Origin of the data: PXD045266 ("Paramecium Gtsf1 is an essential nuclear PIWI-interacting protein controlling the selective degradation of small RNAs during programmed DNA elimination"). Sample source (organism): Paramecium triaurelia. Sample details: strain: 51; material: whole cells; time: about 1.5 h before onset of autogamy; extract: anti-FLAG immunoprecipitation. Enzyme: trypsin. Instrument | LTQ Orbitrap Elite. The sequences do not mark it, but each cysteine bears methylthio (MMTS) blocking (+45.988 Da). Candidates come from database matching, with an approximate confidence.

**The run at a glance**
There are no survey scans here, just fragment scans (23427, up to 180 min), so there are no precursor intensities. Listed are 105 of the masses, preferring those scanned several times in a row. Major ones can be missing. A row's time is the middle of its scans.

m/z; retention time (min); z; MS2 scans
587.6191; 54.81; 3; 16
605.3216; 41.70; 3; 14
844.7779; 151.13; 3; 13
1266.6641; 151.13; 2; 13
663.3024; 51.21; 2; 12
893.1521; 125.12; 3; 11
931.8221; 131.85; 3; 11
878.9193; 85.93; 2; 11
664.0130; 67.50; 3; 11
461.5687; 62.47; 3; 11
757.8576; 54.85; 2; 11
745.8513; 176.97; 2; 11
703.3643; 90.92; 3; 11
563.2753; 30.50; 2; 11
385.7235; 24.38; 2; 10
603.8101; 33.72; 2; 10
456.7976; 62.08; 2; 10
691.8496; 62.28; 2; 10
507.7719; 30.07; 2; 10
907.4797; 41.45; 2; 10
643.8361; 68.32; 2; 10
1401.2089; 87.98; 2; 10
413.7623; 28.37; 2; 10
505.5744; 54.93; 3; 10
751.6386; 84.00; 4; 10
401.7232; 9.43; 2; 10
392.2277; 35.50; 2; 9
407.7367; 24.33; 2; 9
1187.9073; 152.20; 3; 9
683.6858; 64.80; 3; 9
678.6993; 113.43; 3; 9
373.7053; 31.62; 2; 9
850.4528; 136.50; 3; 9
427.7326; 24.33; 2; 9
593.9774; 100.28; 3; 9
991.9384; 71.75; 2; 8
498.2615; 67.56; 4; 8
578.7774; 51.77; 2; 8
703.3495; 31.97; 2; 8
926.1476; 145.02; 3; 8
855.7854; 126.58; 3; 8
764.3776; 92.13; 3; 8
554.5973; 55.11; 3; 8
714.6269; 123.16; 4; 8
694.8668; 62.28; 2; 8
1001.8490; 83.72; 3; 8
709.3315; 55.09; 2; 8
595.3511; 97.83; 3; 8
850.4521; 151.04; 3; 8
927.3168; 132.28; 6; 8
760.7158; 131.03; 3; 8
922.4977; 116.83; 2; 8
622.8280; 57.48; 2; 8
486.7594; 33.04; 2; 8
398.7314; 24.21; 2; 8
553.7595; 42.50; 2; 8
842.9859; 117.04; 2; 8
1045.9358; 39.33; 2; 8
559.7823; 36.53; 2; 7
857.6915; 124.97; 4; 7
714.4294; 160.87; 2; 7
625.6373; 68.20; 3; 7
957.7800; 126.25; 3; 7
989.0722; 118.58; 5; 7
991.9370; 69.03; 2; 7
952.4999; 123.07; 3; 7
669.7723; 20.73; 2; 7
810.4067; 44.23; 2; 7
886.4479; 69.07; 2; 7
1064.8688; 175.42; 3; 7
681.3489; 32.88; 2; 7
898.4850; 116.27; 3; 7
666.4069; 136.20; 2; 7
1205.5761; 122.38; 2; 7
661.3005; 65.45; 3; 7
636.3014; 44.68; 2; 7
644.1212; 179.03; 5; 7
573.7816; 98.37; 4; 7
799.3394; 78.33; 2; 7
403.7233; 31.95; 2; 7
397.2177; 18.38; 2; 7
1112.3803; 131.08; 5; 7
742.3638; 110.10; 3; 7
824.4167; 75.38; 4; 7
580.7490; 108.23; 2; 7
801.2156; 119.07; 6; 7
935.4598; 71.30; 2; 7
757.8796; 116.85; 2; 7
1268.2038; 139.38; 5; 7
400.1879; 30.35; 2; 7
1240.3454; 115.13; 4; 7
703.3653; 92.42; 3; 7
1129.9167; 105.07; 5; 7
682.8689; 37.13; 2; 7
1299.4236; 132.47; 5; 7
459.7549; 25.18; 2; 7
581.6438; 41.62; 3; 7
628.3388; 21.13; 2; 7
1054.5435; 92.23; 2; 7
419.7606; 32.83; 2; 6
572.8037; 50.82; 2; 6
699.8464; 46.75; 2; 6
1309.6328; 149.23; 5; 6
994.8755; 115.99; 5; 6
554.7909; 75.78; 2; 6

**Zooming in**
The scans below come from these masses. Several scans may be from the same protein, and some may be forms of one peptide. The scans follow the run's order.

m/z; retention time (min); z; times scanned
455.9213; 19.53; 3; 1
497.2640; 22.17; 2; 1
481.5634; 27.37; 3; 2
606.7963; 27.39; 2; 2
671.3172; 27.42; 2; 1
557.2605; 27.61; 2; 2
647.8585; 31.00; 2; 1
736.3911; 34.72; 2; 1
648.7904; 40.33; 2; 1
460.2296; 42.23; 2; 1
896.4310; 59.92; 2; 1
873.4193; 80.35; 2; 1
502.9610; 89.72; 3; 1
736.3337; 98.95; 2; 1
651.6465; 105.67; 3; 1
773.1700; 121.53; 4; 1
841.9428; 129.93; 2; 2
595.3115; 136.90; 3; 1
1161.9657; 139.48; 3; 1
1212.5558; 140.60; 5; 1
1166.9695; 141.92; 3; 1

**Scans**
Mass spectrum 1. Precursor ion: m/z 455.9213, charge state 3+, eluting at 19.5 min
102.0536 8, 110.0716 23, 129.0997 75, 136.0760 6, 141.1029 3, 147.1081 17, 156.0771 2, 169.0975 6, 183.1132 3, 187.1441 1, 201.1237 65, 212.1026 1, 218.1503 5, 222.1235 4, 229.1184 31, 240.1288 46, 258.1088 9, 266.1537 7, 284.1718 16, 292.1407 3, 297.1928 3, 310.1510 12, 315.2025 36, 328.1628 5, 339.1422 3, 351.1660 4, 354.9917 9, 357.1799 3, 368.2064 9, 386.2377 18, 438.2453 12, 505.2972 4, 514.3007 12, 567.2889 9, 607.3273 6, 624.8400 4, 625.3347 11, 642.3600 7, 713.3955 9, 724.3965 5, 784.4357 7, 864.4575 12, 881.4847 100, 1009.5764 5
Possible identities:
1) VEQKPAAQQAPAK - confident, 99%
From: 60S acidic ribosomal protein P0 (POCTA_138.1.T0320039, A0A8S1TVU4, Paramecium octaurelia)
Ions assigned:
ion	m/z
imm E	102.0536
int(PA-CO)	141.1029
int(PA)	169.0975
a2	201.1237
y2	218.1503
b2	229.1184
int(EQ)	258.1088
y3-H2O	297.1928
y3	315.2025
int(AQQ)	328.1628
b3	357.1799
y4	386.2377
y10^2+	505.2972
y5	514.3007
int(PAAQQA)	567.2889
y12-H2O^2+	624.8400
y6-NH3	625.3347
y6	642.3600
y7	713.3955
b7	724.3965
y8	784.4357
y9-NH3	864.4575
y9	881.4847
y10	1009.5764

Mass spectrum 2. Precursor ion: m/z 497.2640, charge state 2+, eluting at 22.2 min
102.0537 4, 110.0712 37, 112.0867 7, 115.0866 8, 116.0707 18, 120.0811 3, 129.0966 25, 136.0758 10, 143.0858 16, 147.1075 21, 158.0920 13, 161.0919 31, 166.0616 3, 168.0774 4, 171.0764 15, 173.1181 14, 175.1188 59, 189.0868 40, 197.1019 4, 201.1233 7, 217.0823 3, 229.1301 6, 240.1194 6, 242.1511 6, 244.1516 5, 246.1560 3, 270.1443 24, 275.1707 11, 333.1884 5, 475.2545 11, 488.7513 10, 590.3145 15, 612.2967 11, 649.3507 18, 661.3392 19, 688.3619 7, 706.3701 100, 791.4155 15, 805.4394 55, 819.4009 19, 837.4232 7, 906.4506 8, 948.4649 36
Possible identities: unknown

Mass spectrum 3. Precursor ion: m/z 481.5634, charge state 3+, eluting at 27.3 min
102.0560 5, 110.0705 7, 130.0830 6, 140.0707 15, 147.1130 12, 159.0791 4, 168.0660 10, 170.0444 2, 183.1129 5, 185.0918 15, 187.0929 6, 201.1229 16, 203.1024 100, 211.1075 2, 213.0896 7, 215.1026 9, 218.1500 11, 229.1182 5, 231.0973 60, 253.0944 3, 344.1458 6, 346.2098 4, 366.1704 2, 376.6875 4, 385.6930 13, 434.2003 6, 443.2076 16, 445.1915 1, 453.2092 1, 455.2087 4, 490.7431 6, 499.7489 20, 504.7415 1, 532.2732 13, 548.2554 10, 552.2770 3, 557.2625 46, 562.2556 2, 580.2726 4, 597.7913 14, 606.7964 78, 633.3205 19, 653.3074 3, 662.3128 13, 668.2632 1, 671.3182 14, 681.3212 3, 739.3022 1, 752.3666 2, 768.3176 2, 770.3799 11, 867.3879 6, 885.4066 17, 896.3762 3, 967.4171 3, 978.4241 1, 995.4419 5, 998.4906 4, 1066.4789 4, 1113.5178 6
Possible identities:
1) TEVDIDHTGEQAK - confident, 99%
From: Beta/gamma crystallin 'Greek key' domain-containing protein (POCTA_138.1.T1590056, A0A8S1YK80, Paramecium octaurelia)
Ions assigned:
ion	m/z
imm E	102.0560
imm H	110.0705
y1	147.1130
y2-NH3	201.1229
a2	203.1024
int(EV-H2O)	211.1075
b2-H2O	213.0896
int(VD)	215.1026
y2	218.1500
int(EV)	229.1182
b2	231.0973
int(DH)	253.0944
int(EVD)	344.1458
y3	346.2098
y7-H2O^2+	376.6875
y7^2+	385.6930
y8-H2O^2+	434.2003
y8^2+	443.2076
b4	445.1915
y9-H2O^2+	490.7431
y9^2+	499.7489
y5	532.2732
y10-H2O^2+	548.2554
y10^2+	557.2625
y11-H2O^2+	597.7913
y11^2+	606.7964
y6	633.3205
y12-H2O^2+	662.3128
y12^2+	671.3182
y7-H2O	752.3666
y7	770.3799
y8-H2O	867.3879
y8	885.4066
y9	998.4906
y10	1113.5178

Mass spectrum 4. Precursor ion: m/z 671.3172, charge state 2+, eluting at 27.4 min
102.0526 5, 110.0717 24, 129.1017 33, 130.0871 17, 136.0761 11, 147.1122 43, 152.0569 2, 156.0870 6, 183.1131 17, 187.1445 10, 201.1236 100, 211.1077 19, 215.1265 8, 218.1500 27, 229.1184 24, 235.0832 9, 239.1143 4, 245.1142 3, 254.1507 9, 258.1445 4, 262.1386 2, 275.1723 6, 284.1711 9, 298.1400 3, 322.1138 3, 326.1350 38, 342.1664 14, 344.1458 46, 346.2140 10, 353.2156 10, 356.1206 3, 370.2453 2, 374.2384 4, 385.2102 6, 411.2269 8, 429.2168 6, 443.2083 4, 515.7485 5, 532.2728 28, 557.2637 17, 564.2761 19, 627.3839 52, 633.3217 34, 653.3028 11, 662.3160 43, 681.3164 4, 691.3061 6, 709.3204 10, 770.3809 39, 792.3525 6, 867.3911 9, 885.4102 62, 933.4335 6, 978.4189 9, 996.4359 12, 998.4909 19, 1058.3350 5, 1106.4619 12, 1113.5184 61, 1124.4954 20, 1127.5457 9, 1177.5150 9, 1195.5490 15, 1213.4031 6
Against scan 3, the neutral mass is about 101.05 Da lighter. Recurring here: scan 3's y5, y6, y7, y8, y8^2+, y9, y10 and y10^2+. Moved by the same mass: that scan's b4 to 344.1458 (b3 here).
Possible identities:
1) EVDIDHTGEQAK - confident, 99%
From: Beta/gamma crystallin 'Greek key' domain-containing protein (POCTA_138.1.T1590056, A0A8S1YK80, Paramecium octaurelia)
Ions assigned:
ion	m/z
imm H	110.0717
y1-H2O	129.1017
y1-NH3	130.0871
y1	147.1122
a2	201.1236
b2-H2O	211.1077
y2	218.1500
b2	229.1184
int(HT)	239.1143
b3-H2O	326.1350
b3	344.1458
y3	346.2140
y8^2+	443.2083
y5	532.2728
y10^2+	557.2637
y6	633.3217
precursor-H2O^2+	662.3160
b6-H2O	691.3061
b6	709.3204
y7	770.3809
b7-H2O	792.3525
b8	867.3911
y8	885.4102
b9-H2O	978.4189
b9	996.4359
y9	998.4909
y10	1113.5184
b10	1124.4954
b11-H2O	1177.5150
y11-NH3	1195.5490

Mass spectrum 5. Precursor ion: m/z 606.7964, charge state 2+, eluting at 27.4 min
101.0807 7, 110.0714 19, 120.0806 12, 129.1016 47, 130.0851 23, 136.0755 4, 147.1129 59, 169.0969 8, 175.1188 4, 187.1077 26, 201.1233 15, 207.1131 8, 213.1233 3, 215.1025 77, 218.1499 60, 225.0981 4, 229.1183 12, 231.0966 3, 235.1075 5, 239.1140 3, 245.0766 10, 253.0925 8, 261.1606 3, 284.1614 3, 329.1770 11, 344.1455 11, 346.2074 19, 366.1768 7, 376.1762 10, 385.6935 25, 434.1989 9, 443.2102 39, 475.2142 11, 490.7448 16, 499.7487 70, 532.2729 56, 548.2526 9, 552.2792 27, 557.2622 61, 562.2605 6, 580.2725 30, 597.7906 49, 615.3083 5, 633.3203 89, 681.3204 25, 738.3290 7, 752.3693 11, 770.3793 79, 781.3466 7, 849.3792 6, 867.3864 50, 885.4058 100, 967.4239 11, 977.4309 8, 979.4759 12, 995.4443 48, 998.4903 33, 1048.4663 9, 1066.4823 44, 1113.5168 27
Relative to scan 4, the neutral mass is about 129.04 Da lighter. The peaks in common include scan 4's y3, y5, y6, y7, y8, y9, y10 and y10^2+. Shifted by that mass: that scan's b3 to 215.1025 (b2 here), b6 to 580.2725 (b5 here), b9 to 867.3864 (b8 here), b10 to 995.4443 (b9 here).
Possible identities:
1) VDIDHTGEQAK - confident, 99%
From: Beta/gamma crystallin 'Greek key' domain-containing protein (POCTA_138.1.T1590056, A0A8S1YK80, Paramecium octaurelia)
Ions assigned:
ion	m/z
imm H	110.0714
y1-H2O	129.1016
y1-NH3	130.0851
y1	147.1129
a2	187.1077
y2-NH3	201.1233
b2	215.1025
y2	218.1499
int(DH-CO)	225.0981
int(DI)	229.1183
int(HT)	239.1140
int(DH)	253.0925
int(DID)	344.1455
y3	346.2074
int(IDH)	366.1768
y7^2+	385.6935
b8^2+	434.1989
b4	443.2102
y9-H2O^2+	490.7448
y9^2+	499.7487
y5	532.2729
y10-H2O^2+	548.2526
a5	552.2792
y10^2+	557.2622
b5-H2O	562.2605
b5	580.2725
precursor-H2O^2+	597.7906
y6-H2O	615.3083
y6	633.3203
b6	681.3204
y7-H2O	752.3693
y7	770.3793
b8-H2O	849.3792
b8	867.3864
y8	885.4058
b9-H2O	977.4309
b9	995.4443
y9	998.4903
b10-H2O	1048.4663
b10	1066.4823
y10	1113.5168

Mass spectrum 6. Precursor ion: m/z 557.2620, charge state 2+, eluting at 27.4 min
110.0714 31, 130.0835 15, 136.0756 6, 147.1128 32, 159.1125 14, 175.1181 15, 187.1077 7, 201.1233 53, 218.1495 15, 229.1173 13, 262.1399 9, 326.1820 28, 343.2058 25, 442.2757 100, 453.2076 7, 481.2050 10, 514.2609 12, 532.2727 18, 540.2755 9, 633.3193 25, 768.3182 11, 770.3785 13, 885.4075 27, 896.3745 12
Compared with scan 5, the neutral mass is about 99.07 Da lighter. Shared peaks include scan 5's y1, y2, y5, y6, y7 and y8. Shifted by that mass: that scan's b5 to 481.2050 (b4 here), b8 to 768.3182 (b7 here), b9 to 896.3745 (b8 here).
Possible identities:
1) DIDHTGEQAK - confident, 99%
From: Beta/gamma crystallin 'Greek key' domain-containing protein (POCTA_138.1.T1590056, A0A8S1YK80, Paramecium octaurelia)
Ions assigned:
ion	m/z
imm H	110.0714
y1	147.1128
a2	201.1233
y2	218.1495
b2	229.1173
a4	453.2076
b4	481.2050
y5-H2O	514.2609
y5	532.2727
y6	633.3193
b7	768.3182
y7	770.3785
y8	885.4075
b8	896.3745

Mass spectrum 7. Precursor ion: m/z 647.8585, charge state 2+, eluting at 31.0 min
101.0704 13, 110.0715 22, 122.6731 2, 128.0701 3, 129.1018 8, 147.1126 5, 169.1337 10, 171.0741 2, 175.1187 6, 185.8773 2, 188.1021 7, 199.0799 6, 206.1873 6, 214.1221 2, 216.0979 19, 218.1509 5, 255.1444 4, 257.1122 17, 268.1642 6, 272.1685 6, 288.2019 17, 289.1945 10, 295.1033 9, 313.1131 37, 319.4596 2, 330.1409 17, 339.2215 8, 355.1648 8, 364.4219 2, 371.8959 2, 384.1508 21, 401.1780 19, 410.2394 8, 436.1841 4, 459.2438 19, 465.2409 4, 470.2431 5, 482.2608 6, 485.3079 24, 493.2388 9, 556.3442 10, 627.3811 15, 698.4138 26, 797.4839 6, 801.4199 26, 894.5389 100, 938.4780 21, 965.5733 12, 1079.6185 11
Possible identities:
1) QSNAPVAAAPVAAK - confident, 99%
From: 60S acidic ribosomal protein P0 (POCTA_138.1.T0320039, A0A8S1TVU4, Paramecium octaurelia)
Ions assigned:
ion	m/z
a1	101.0704
y1-H2O	129.1018
y1	147.1126
a2	188.1021
b2	216.0979
y2	218.1509
int(APV)	268.1642
b3-NH3	313.1131
b3	330.1409
b4-NH3	384.1508
b4	401.1780
int(PVAAA)	410.2394
y5	485.3079
y6	556.3442
y7	627.3811
y8	698.4138
y9	797.4839
y10	894.5389
y11	965.5733
y12	1079.6185

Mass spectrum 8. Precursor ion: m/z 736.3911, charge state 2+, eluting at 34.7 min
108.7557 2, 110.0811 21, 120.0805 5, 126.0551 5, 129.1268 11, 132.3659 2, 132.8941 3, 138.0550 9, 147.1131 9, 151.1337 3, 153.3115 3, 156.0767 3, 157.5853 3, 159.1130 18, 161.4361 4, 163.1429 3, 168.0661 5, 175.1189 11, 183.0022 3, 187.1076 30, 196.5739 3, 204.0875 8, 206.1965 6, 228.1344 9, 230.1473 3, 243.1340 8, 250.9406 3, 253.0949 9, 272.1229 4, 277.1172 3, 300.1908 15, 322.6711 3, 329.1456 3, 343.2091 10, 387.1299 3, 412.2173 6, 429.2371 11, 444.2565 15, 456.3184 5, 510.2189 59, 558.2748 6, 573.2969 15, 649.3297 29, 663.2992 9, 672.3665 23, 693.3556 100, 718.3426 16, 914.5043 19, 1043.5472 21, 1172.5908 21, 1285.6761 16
Possible identities:
1) SVIEENKVETPAR - confident, 99%
From: a variant or close relative of 60S acidic ribosomal protein P0 (POCTA_138.1.T0320039, A0A8S1TVU4, Paramecium octaurelia)
Ions assigned:
ion	m/z
a2	159.1130
y1	175.1189
b2	187.1076
int(IE)	243.1340
b3	300.1908
y3	343.2091
b4	429.2371
y4	444.2565
b5	558.2748
y5	573.2969
b12^2+	649.3297
y6	672.3665
y8	914.5043
y9	1043.5472
y10	1172.5908
y11	1285.6761

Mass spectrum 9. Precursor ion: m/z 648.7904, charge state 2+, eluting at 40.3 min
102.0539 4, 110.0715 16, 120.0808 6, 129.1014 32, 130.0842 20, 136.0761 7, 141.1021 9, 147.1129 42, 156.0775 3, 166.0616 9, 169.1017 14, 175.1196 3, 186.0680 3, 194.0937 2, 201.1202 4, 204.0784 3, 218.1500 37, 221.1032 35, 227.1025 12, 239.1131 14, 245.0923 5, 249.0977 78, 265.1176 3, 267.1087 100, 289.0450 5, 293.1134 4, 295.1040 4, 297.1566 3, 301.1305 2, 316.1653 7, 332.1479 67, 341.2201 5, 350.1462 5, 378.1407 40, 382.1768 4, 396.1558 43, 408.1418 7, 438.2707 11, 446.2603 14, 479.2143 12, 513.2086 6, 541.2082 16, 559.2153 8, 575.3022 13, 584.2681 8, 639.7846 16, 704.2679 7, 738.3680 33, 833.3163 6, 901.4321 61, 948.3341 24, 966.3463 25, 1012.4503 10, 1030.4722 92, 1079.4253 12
Possible identities:
1) EHEYYDELAK - probable, 95%
From: a variant or close relative of 60S acidic ribosomal protein P0 (POCTA_138.1.T0320039, A0A8S1TVU4, Paramecium octaurelia)
Ions assigned:
ion	m/z
a1	102.0539
imm H	110.0715
y1-H2O	129.1014
y1-NH3	130.0842
imm Y	136.0761
y1	147.1129
y2-NH3	201.1202
y2	218.1500
a2	239.1131
b2-H2O	249.0977
int(EY-CO)	265.1176
b2	267.1087
int(EY)	293.1134
b3-H2O	378.1407
b3	396.1558
int(YDE)	408.1418
b4-H2O	541.2082
b4	559.2153
y5	575.3022
y9^2+	584.2681
precursor-H2O^2+	639.7846
b5-H2O	704.2679
y6	738.3680
y7	901.4321
b7-H2O	948.3341
b7	966.3463
y8	1030.4722
b8	1079.4253

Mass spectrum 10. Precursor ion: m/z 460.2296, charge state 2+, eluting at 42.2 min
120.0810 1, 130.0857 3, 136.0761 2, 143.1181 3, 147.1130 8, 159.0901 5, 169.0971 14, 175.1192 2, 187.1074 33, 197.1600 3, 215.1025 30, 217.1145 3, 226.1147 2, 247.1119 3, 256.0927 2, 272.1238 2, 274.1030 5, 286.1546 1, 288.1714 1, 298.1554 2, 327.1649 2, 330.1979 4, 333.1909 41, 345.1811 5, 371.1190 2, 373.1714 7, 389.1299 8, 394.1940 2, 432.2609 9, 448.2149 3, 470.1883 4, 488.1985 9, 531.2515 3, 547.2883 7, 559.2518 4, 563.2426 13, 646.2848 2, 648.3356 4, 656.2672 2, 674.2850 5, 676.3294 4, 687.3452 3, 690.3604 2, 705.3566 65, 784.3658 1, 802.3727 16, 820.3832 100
Possible identities:
1) VDGTDVWK - confident, 99%
From: Beta/gamma crystallin 'Greek key' domain-containing protein (POCTA_138.1.T1590056, A0A8S1YK80, Paramecium octaurelia)
Ions assigned:
ion	m/z
y1-NH3	130.0857
y1	147.1130
imm W	159.0901
a2	187.1074
b2	215.1025
int(DGT-H2O)	256.0927
b3	272.1238
int(DGT)	274.1030
int(VW)	286.1546
y2	333.1909
b4	373.1714
int(DGTD)	389.1299
y3	432.2609
b5-H2O	470.1883
b5	488.1985
y4	547.2883
y5	648.3356
y6-H2O	687.3452
y6	705.3566
y7-H2O	802.3727
y7	820.3832

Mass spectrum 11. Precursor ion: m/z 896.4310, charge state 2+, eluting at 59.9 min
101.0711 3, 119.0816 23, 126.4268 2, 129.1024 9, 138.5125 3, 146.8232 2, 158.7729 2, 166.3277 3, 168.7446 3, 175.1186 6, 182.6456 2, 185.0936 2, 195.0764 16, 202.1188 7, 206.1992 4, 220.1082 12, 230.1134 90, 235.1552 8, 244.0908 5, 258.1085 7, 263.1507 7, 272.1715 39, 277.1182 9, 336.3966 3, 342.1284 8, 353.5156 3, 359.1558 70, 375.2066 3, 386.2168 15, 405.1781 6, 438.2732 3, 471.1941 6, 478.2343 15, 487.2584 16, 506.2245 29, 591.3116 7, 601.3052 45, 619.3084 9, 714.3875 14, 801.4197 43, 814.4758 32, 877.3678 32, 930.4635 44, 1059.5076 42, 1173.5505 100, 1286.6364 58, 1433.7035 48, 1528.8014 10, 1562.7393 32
Possible identities:
1) TQEFLNEESINTNPR - confident, 99%
From: Uncharacterized protein (POCTA_138.1.T0830042, A0A8S1W7K7, Paramecium octaurelia)
Ions assigned:
ion	m/z
imm Q	101.0711
y1	175.1186
a2	202.1188
b2	230.1134
int(NE)	244.0908
int(QE)	258.1085
y2	272.1715
int(EF)	277.1182
b3-NH3	342.1284
b3	359.1558
y3	386.2168
int(QEF)	405.1781
y4	487.2584
b4	506.2245
a5	591.3116
y5	601.3052
b5	619.3084
y6	714.3875
y7	801.4197
y8	930.4635
y9	1059.5076
y10	1173.5505
y11	1286.6364
y12	1433.7035
y13	1562.7393

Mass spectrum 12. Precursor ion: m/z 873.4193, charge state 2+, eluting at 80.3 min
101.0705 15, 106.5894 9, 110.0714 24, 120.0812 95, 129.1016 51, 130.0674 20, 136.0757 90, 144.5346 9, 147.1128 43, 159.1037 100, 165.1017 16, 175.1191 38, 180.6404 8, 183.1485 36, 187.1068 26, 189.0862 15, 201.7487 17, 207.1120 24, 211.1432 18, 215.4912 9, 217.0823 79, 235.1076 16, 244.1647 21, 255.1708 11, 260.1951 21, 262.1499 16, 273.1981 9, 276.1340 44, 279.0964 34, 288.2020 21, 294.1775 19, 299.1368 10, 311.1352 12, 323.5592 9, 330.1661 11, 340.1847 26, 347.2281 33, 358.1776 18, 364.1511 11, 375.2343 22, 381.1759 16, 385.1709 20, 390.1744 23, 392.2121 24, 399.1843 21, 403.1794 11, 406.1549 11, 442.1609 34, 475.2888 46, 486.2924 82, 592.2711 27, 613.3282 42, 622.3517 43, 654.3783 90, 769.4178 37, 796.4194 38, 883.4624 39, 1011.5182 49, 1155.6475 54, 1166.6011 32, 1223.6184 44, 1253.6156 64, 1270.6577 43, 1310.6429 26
Possible identities:
1) SEFQNQQNFFGASLK as its M+1 isotope - confident, 99%
From: Uncharacterized protein (POCTA_138.1.T0830042, A0A8S1W7K7, Paramecium octaurelia)
Ions assigned:
ion	m/z
imm Q	101.0705
imm F	120.0812
y1-H2O	129.1016
y1	147.1128
a2	189.0862
b2	217.0823
y2	260.1951
int(FGA)	276.1340
y3	347.2281
b3	364.1511
int(FQN)	390.1744
y5	475.2888
y6	622.3517
y7	769.4178
y8	883.4624
y9	1011.5182
y11	1253.6156

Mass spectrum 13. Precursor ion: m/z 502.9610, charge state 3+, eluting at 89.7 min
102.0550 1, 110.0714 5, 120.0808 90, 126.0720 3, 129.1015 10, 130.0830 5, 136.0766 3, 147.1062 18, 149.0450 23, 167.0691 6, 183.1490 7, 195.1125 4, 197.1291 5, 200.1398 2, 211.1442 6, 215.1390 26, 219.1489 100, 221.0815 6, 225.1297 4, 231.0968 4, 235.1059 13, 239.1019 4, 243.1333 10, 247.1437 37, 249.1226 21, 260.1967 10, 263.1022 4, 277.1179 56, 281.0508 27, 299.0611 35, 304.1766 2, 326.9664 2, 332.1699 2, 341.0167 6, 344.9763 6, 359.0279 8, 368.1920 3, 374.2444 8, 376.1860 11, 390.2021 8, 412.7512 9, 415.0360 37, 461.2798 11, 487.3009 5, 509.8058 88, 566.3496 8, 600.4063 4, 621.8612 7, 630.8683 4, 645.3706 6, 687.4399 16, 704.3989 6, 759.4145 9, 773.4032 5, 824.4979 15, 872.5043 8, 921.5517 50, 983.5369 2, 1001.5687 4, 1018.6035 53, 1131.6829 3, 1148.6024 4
Possible identities:
1) VFELPPHSLINLK - confident, 99%
From: Beta/gamma crystallin 'Greek key' domain-containing protein (POCTA_138.1.T1590056, A0A8S1YK80, Paramecium octaurelia)
Ions assigned:
ion	m/z
imm E	102.0550
imm H	110.0714
imm F	120.0808
y1-H2O	129.1015
int(LP-CO)	183.1490
int(PP)	195.1125
int(LP)	211.1442
int(EL-CO)	215.1390
a2	219.1489
int(EL)	243.1333
b2	247.1437
int(FE-CO)	249.1226
y2	260.1967
int(FE)	277.1179
int(PPH)	332.1699
b3	376.1860
int(FEL)	390.2021
y7^2+	412.7512
y8^2+	461.2798
y9^2+	509.8058
y10^2+	566.3496
y5	600.4063
y11-H2O^2+	621.8612
y11^2+	630.8683
int(PPHSLI)	645.3706
y6	687.4399
y12^2+	704.3989
y7	824.4979
y8	921.5517
y9-NH3	1001.5687
y9	1018.6035
y10	1131.6829

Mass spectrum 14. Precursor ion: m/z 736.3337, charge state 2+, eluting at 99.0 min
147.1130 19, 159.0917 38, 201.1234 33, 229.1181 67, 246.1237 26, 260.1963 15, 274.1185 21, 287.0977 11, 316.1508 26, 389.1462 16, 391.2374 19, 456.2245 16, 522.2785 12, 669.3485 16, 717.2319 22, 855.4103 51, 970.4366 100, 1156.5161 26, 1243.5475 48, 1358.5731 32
Possible identities:
1) IDSWDGEFMMIK - confident, 99%
From: Beta/gamma crystallin 'Greek key' domain-containing protein (POCTA_138.1.T1590056, A0A8S1YK80, Paramecium octaurelia)
Ions assigned:
ion	m/z
y1	147.1130
imm W	159.0917
a2	201.1234
b2	229.1181
int(SW-CO)	246.1237
y2	260.1963
int(SW)	274.1185
b3	316.1508
int(DSW)	389.1462
y3	391.2374
y4	522.2785
y5	669.3485
y7	855.4103
y8	970.4366
y9	1156.5161
y10	1243.5475
y11	1358.5731

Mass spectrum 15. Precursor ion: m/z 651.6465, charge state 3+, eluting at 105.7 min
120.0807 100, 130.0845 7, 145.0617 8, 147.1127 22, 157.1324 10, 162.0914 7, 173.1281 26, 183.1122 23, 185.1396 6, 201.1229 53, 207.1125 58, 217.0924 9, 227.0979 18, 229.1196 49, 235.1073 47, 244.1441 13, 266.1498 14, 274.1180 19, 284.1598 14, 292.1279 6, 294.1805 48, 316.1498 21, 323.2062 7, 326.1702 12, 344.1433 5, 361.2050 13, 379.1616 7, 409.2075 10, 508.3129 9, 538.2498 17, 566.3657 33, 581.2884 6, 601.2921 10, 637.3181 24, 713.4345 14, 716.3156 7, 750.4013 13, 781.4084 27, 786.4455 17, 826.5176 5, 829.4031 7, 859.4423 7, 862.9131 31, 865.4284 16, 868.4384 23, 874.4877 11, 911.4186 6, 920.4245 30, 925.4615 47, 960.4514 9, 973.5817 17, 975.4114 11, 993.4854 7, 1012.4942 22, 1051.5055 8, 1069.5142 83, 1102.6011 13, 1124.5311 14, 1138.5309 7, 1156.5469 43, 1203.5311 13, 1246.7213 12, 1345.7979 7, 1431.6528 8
Possible identities:
1) LDSELRN[Deamidated]MQDLVEDFK - probable, 95%
From: Keratin, type II cytoskeletal 5 (KRT5, P13647, Homo sapiens) (or a close relative), a common contaminant
Ions assigned:
ion	m/z
imm F	120.0807
y1-NH3	130.0845
y1	147.1127
a2	201.1229
b2	229.1196
y2	294.1805
b3	316.1498
int(VED)	344.1433
y3	409.2075
y4	538.2498
y5	637.3181
y6	750.4013
b7	829.4031
y14^2+	862.9131
y7	865.4284
y15-H2O^2+	911.4186
y15^2+	920.4245
b8	960.4514
y8	993.4854
y9	1124.5311
b10	1203.5311

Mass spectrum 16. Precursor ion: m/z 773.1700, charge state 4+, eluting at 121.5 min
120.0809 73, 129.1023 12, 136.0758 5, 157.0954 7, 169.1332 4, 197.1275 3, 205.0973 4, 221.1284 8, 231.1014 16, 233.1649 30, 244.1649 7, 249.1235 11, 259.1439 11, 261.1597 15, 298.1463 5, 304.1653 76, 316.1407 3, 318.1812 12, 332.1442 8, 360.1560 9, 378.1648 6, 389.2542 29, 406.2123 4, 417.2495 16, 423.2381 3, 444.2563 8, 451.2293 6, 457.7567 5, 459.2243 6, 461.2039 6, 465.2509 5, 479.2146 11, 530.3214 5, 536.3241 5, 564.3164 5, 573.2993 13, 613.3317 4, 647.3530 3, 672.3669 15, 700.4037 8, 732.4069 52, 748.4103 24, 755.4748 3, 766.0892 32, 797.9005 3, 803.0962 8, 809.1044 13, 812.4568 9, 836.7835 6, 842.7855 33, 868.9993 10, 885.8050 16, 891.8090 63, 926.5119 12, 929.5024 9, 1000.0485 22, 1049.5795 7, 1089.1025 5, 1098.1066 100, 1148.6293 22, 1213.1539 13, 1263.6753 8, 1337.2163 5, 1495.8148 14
Possible identities: unassigned

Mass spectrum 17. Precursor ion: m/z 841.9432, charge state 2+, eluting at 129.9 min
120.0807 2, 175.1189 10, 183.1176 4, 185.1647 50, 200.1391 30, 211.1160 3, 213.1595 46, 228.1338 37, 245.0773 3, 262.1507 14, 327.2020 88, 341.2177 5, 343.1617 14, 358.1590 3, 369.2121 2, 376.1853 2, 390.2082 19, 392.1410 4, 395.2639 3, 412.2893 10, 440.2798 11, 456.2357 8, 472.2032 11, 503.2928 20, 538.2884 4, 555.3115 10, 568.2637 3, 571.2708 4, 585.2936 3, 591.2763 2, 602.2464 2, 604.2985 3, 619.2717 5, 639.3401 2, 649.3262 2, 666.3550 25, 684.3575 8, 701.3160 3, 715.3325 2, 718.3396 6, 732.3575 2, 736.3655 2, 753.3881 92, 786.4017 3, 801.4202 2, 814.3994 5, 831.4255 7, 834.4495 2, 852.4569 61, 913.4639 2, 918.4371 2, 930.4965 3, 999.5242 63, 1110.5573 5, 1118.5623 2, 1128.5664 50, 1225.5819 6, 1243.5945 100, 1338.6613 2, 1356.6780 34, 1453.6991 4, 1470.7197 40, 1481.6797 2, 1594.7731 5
Possible identities:
1) VLNLDEFVSYLQSR - confident, 99%
From: Large ribosomal subunit protein eL22 (POCTA_138.1.T0710210, A0A8S1VQE8, Paramecium octaurelia)
Ions assigned:
ion	m/z
imm F	120.0807
y1	175.1189
a2	185.1647
int(LN-CO)	200.1391
b2	213.1595
int(LN)	228.1338
int(DE)	245.0773
y2	262.1507
b3	327.2020
int(LNL)	341.2177
int(NLD)	343.1617
int(LDE)	358.1590
int(EFV)	376.1853
y3	390.2082
int(NLDE)	472.2032
y4	503.2928
b5-NH3	538.2884
b5	555.3115
y5-NH3	649.3262
y5	666.3550
b6	684.3575
y6-NH3	736.3655
y6	753.3881
b7-NH3	814.3994
b7	831.4255
y7-H2O	834.4495
y7	852.4569
b8-NH3	913.4639
b8	930.4965
y8	999.5242
y9-H2O	1110.5573
y9	1128.5664
y10-H2O	1225.5819
y10	1243.5945
y11-H2O	1338.6613
y11	1356.6780
y12-NH3	1453.6991
y12	1470.7197

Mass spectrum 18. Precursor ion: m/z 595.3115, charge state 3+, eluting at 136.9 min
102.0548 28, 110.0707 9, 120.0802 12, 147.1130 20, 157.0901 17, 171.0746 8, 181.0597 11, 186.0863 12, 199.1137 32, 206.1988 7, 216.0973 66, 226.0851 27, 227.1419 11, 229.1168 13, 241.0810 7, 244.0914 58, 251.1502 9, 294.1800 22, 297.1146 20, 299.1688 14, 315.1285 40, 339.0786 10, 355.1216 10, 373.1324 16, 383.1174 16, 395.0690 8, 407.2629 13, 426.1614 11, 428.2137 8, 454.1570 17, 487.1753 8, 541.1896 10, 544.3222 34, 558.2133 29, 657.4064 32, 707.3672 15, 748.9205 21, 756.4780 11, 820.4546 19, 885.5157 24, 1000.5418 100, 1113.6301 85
Possible identities:
1) NEENAIIDEVIHIFK - confident, 99%
From: Uncharacterized protein (POCTA_138.1.T0460191, A0A8S1UJ92, Paramecium octaurelia)
Ions assigned:
ion	m/z
imm E	102.0548
imm H	110.0707
imm F	120.0802
y1	147.1130
int(NA)	186.0863
a2	216.0973
b2-H2O	226.0851
int(ID)	229.1168
b2	244.0914
int(IH)	251.1502
y2	294.1800
int(NAI)	299.1688
int(ENA)	315.1285
b3-H2O	355.1216
b3	373.1324
y3	407.2629
int(ENAI)	428.2137
b4	487.1753
b5-NH3	541.1896
y4	544.3222
b5	558.2133
y5	657.4064
y6	756.4780
y7	885.5157
y8	1000.5418
y9	1113.6301

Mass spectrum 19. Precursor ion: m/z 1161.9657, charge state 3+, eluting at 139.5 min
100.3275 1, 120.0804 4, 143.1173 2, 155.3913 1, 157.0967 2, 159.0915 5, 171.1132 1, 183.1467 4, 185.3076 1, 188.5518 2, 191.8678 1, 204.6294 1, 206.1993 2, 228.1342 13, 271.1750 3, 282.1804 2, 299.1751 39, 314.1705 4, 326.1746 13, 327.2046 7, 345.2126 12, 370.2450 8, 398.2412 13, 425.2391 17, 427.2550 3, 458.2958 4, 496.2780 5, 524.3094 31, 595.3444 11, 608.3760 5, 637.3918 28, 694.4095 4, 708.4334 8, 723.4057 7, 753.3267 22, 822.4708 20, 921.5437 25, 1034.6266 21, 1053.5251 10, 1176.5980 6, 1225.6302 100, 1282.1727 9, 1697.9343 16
Possible identities:
1) VGAVAPIDVVIPPGPTGMDPASIQFFHALQIPTK - probable, 90%
From: a variant or close relative of 60S acidic ribosomal protein P0 (POCTA_138.1.T0320039, A0A8S1TVU4, Paramecium octaurelia)
Ions assigned:
ion	m/z
imm F	120.0804
int(AV-CO)	143.1173
b2	157.0967
int(AV)	171.1132
b3	228.1342
int(API)	282.1804
int(DVV)	314.1705
b4	327.2046
y3	345.2126
a5	370.2450
b5	398.2412
int(PIDV)	425.2391
int(IDVV)	427.2550
y4	458.2958
int(PIDVV)	524.3094
b7	608.3760
int(PIDVVI)	637.3918
b8	723.4057
b9	822.4708
b10	921.5437
b11	1034.6266
y23^2+	1225.6302
y24^2+	1282.1727
y15	1697.9343

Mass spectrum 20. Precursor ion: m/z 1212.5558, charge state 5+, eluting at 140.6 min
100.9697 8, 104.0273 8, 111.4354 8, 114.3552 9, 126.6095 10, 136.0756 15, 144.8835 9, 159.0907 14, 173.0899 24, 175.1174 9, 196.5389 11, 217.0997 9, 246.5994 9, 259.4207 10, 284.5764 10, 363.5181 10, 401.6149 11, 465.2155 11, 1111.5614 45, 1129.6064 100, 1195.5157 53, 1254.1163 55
Possible identities: no reliable match

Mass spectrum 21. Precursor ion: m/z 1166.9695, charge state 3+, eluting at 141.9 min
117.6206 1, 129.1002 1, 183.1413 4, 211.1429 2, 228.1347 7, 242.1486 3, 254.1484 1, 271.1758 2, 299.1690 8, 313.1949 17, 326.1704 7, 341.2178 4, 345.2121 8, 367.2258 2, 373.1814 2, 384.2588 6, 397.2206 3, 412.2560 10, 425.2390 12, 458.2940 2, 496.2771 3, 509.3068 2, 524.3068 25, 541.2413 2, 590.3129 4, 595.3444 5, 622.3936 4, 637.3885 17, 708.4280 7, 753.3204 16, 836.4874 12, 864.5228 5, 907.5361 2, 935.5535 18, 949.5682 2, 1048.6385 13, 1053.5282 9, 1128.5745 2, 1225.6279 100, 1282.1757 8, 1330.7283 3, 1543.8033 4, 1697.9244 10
Possible identities:
1) VGAIAPIDVVIPPGPTGMDPASIQFFHALQIPTK as its M+1 isotope - probable, 90%
From: 60S acidic ribosomal protein P0 (POCTA_138.1.T0320039, A0A8S1TVU4, Paramecium octaurelia)
Ions assigned:
ion	m/z
a2	129.1002
int(PI)	211.1429
b3	228.1347
int(IQ)	242.1486
int(PID)	326.1704
b4	341.2178
y3	345.2121
a5	384.2588
b5	412.2560
int(PIDV)	425.2390
y4	458.2940
b6	509.3068
int(PIDVV)	524.3068
int(PGPTGM)	541.2413
b7	622.3936
int(PIDVVI)	637.3885
b9	836.4874
y8	907.5361
b10	935.5535
b11	1048.6385
y21^2+	1128.5745
y23^2+	1225.6279
y24^2+	1282.1757
y29^2+	1543.8033
y15	1697.9244

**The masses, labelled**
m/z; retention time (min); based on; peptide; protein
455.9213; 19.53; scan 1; VEQKPAAQQAPAK; 60S acidic ribosomal protein P0 (A0A8S1TVU4)
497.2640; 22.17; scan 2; not assigned; -
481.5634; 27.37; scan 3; TEVDIDHTGEQAK; Beta/gamma crystallin 'Greek key' domain-containing protein (A0A8S1YK80)
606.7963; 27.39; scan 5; VDIDHTGEQAK; Beta/gamma crystallin 'Greek key' domain-containing protein (A0A8S1YK80)
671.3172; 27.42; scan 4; EVDIDHTGEQAK; Beta/gamma crystallin 'Greek key' domain-containing protein (A0A8S1YK80)
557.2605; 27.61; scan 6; DIDHTGEQAK; Beta/gamma crystallin 'Greek key' domain-containing protein (A0A8S1YK80)
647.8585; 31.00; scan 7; QSNAPVAAAPVAAK; 60S acidic ribosomal protein P0 (A0A8S1TVU4)
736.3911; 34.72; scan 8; SVIEENKVETPAR; a variant or close relative of 60S acidic ribosomal protein P0 (A0A8S1TVU4)
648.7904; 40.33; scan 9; EHEYYDELAK; a variant or close relative of 60S acidic ribosomal protein P0 (A0A8S1TVU4)
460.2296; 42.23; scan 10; VDGTDVWK; Beta/gamma crystallin 'Greek key' domain-containing protein (A0A8S1YK80)
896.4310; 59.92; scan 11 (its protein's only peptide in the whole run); TQEFLNEESINTNPR; Uncharacterized protein (A0A8S1W7K7) (rests on one peptide)
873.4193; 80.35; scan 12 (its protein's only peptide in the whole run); SEFQNQQNFFGASLK as its M+1 isotope; Uncharacterized protein (A0A8S1W7K7) (rests on one peptide)
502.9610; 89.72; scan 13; VFELPPHSLINLK; Beta/gamma crystallin 'Greek key' domain-containing protein (A0A8S1YK80)
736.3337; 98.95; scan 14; IDSWDGEFMMIK; Beta/gamma crystallin 'Greek key' domain-containing protein (A0A8S1YK80)
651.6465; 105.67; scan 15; LDSELRN[Deamidated]MQDLVEDFK; KRT5 of Homo sapiens (or a close relative), a contaminant
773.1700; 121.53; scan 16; not assigned; -
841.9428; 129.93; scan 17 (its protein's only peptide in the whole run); VLNLDEFVSYLQSR; Large ribosomal subunit protein eL22 (A0A8S1VQE8) (rests on one peptide)
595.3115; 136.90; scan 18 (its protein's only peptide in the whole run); NEENAIIDEVIHIFK; Uncharacterized protein (A0A8S1UJ92) (rests on one peptide)
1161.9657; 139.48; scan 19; VGAVAPIDVVIPPGPTGMDPASIQFFHALQIPTK; a variant or close relative of 60S acidic ribosomal protein P0 (A0A8S1TVU4)
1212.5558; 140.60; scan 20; not assigned; -
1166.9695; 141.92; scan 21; VGAIAPIDVVIPPGPTGMDPASIQFFHALQIPTK as its M+1 isotope; 60S acidic ribosomal protein P0 (A0A8S1TVU4)

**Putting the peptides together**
- Scans 1, 7, 8, 9, 19 and 21: 6 peptides of 60S acidic ribosomal protein P0 (POCTA_138.1.T0320039, A0A8S1TVU4, Paramecium octaurelia) or of its close relatives.
- Scans 3, 4, 5, 6, 10, 13 and 14: 7 peptides of Beta/gamma crystallin 'Greek key' domain-containing protein (POCTA_138.1.T1590056, A0A8S1YK80, Paramecium octaurelia). These scans cover residues 73-85, 313-325 and 459-478 of its 634 residues.
- Scans 11 and 12: 2 peptides of Uncharacterized protein (POCTA_138.1.T0830042, A0A8S1W7K7, Paramecium octaurelia). These scans cover residues 310-324 and 558-572 of its 1047 residues.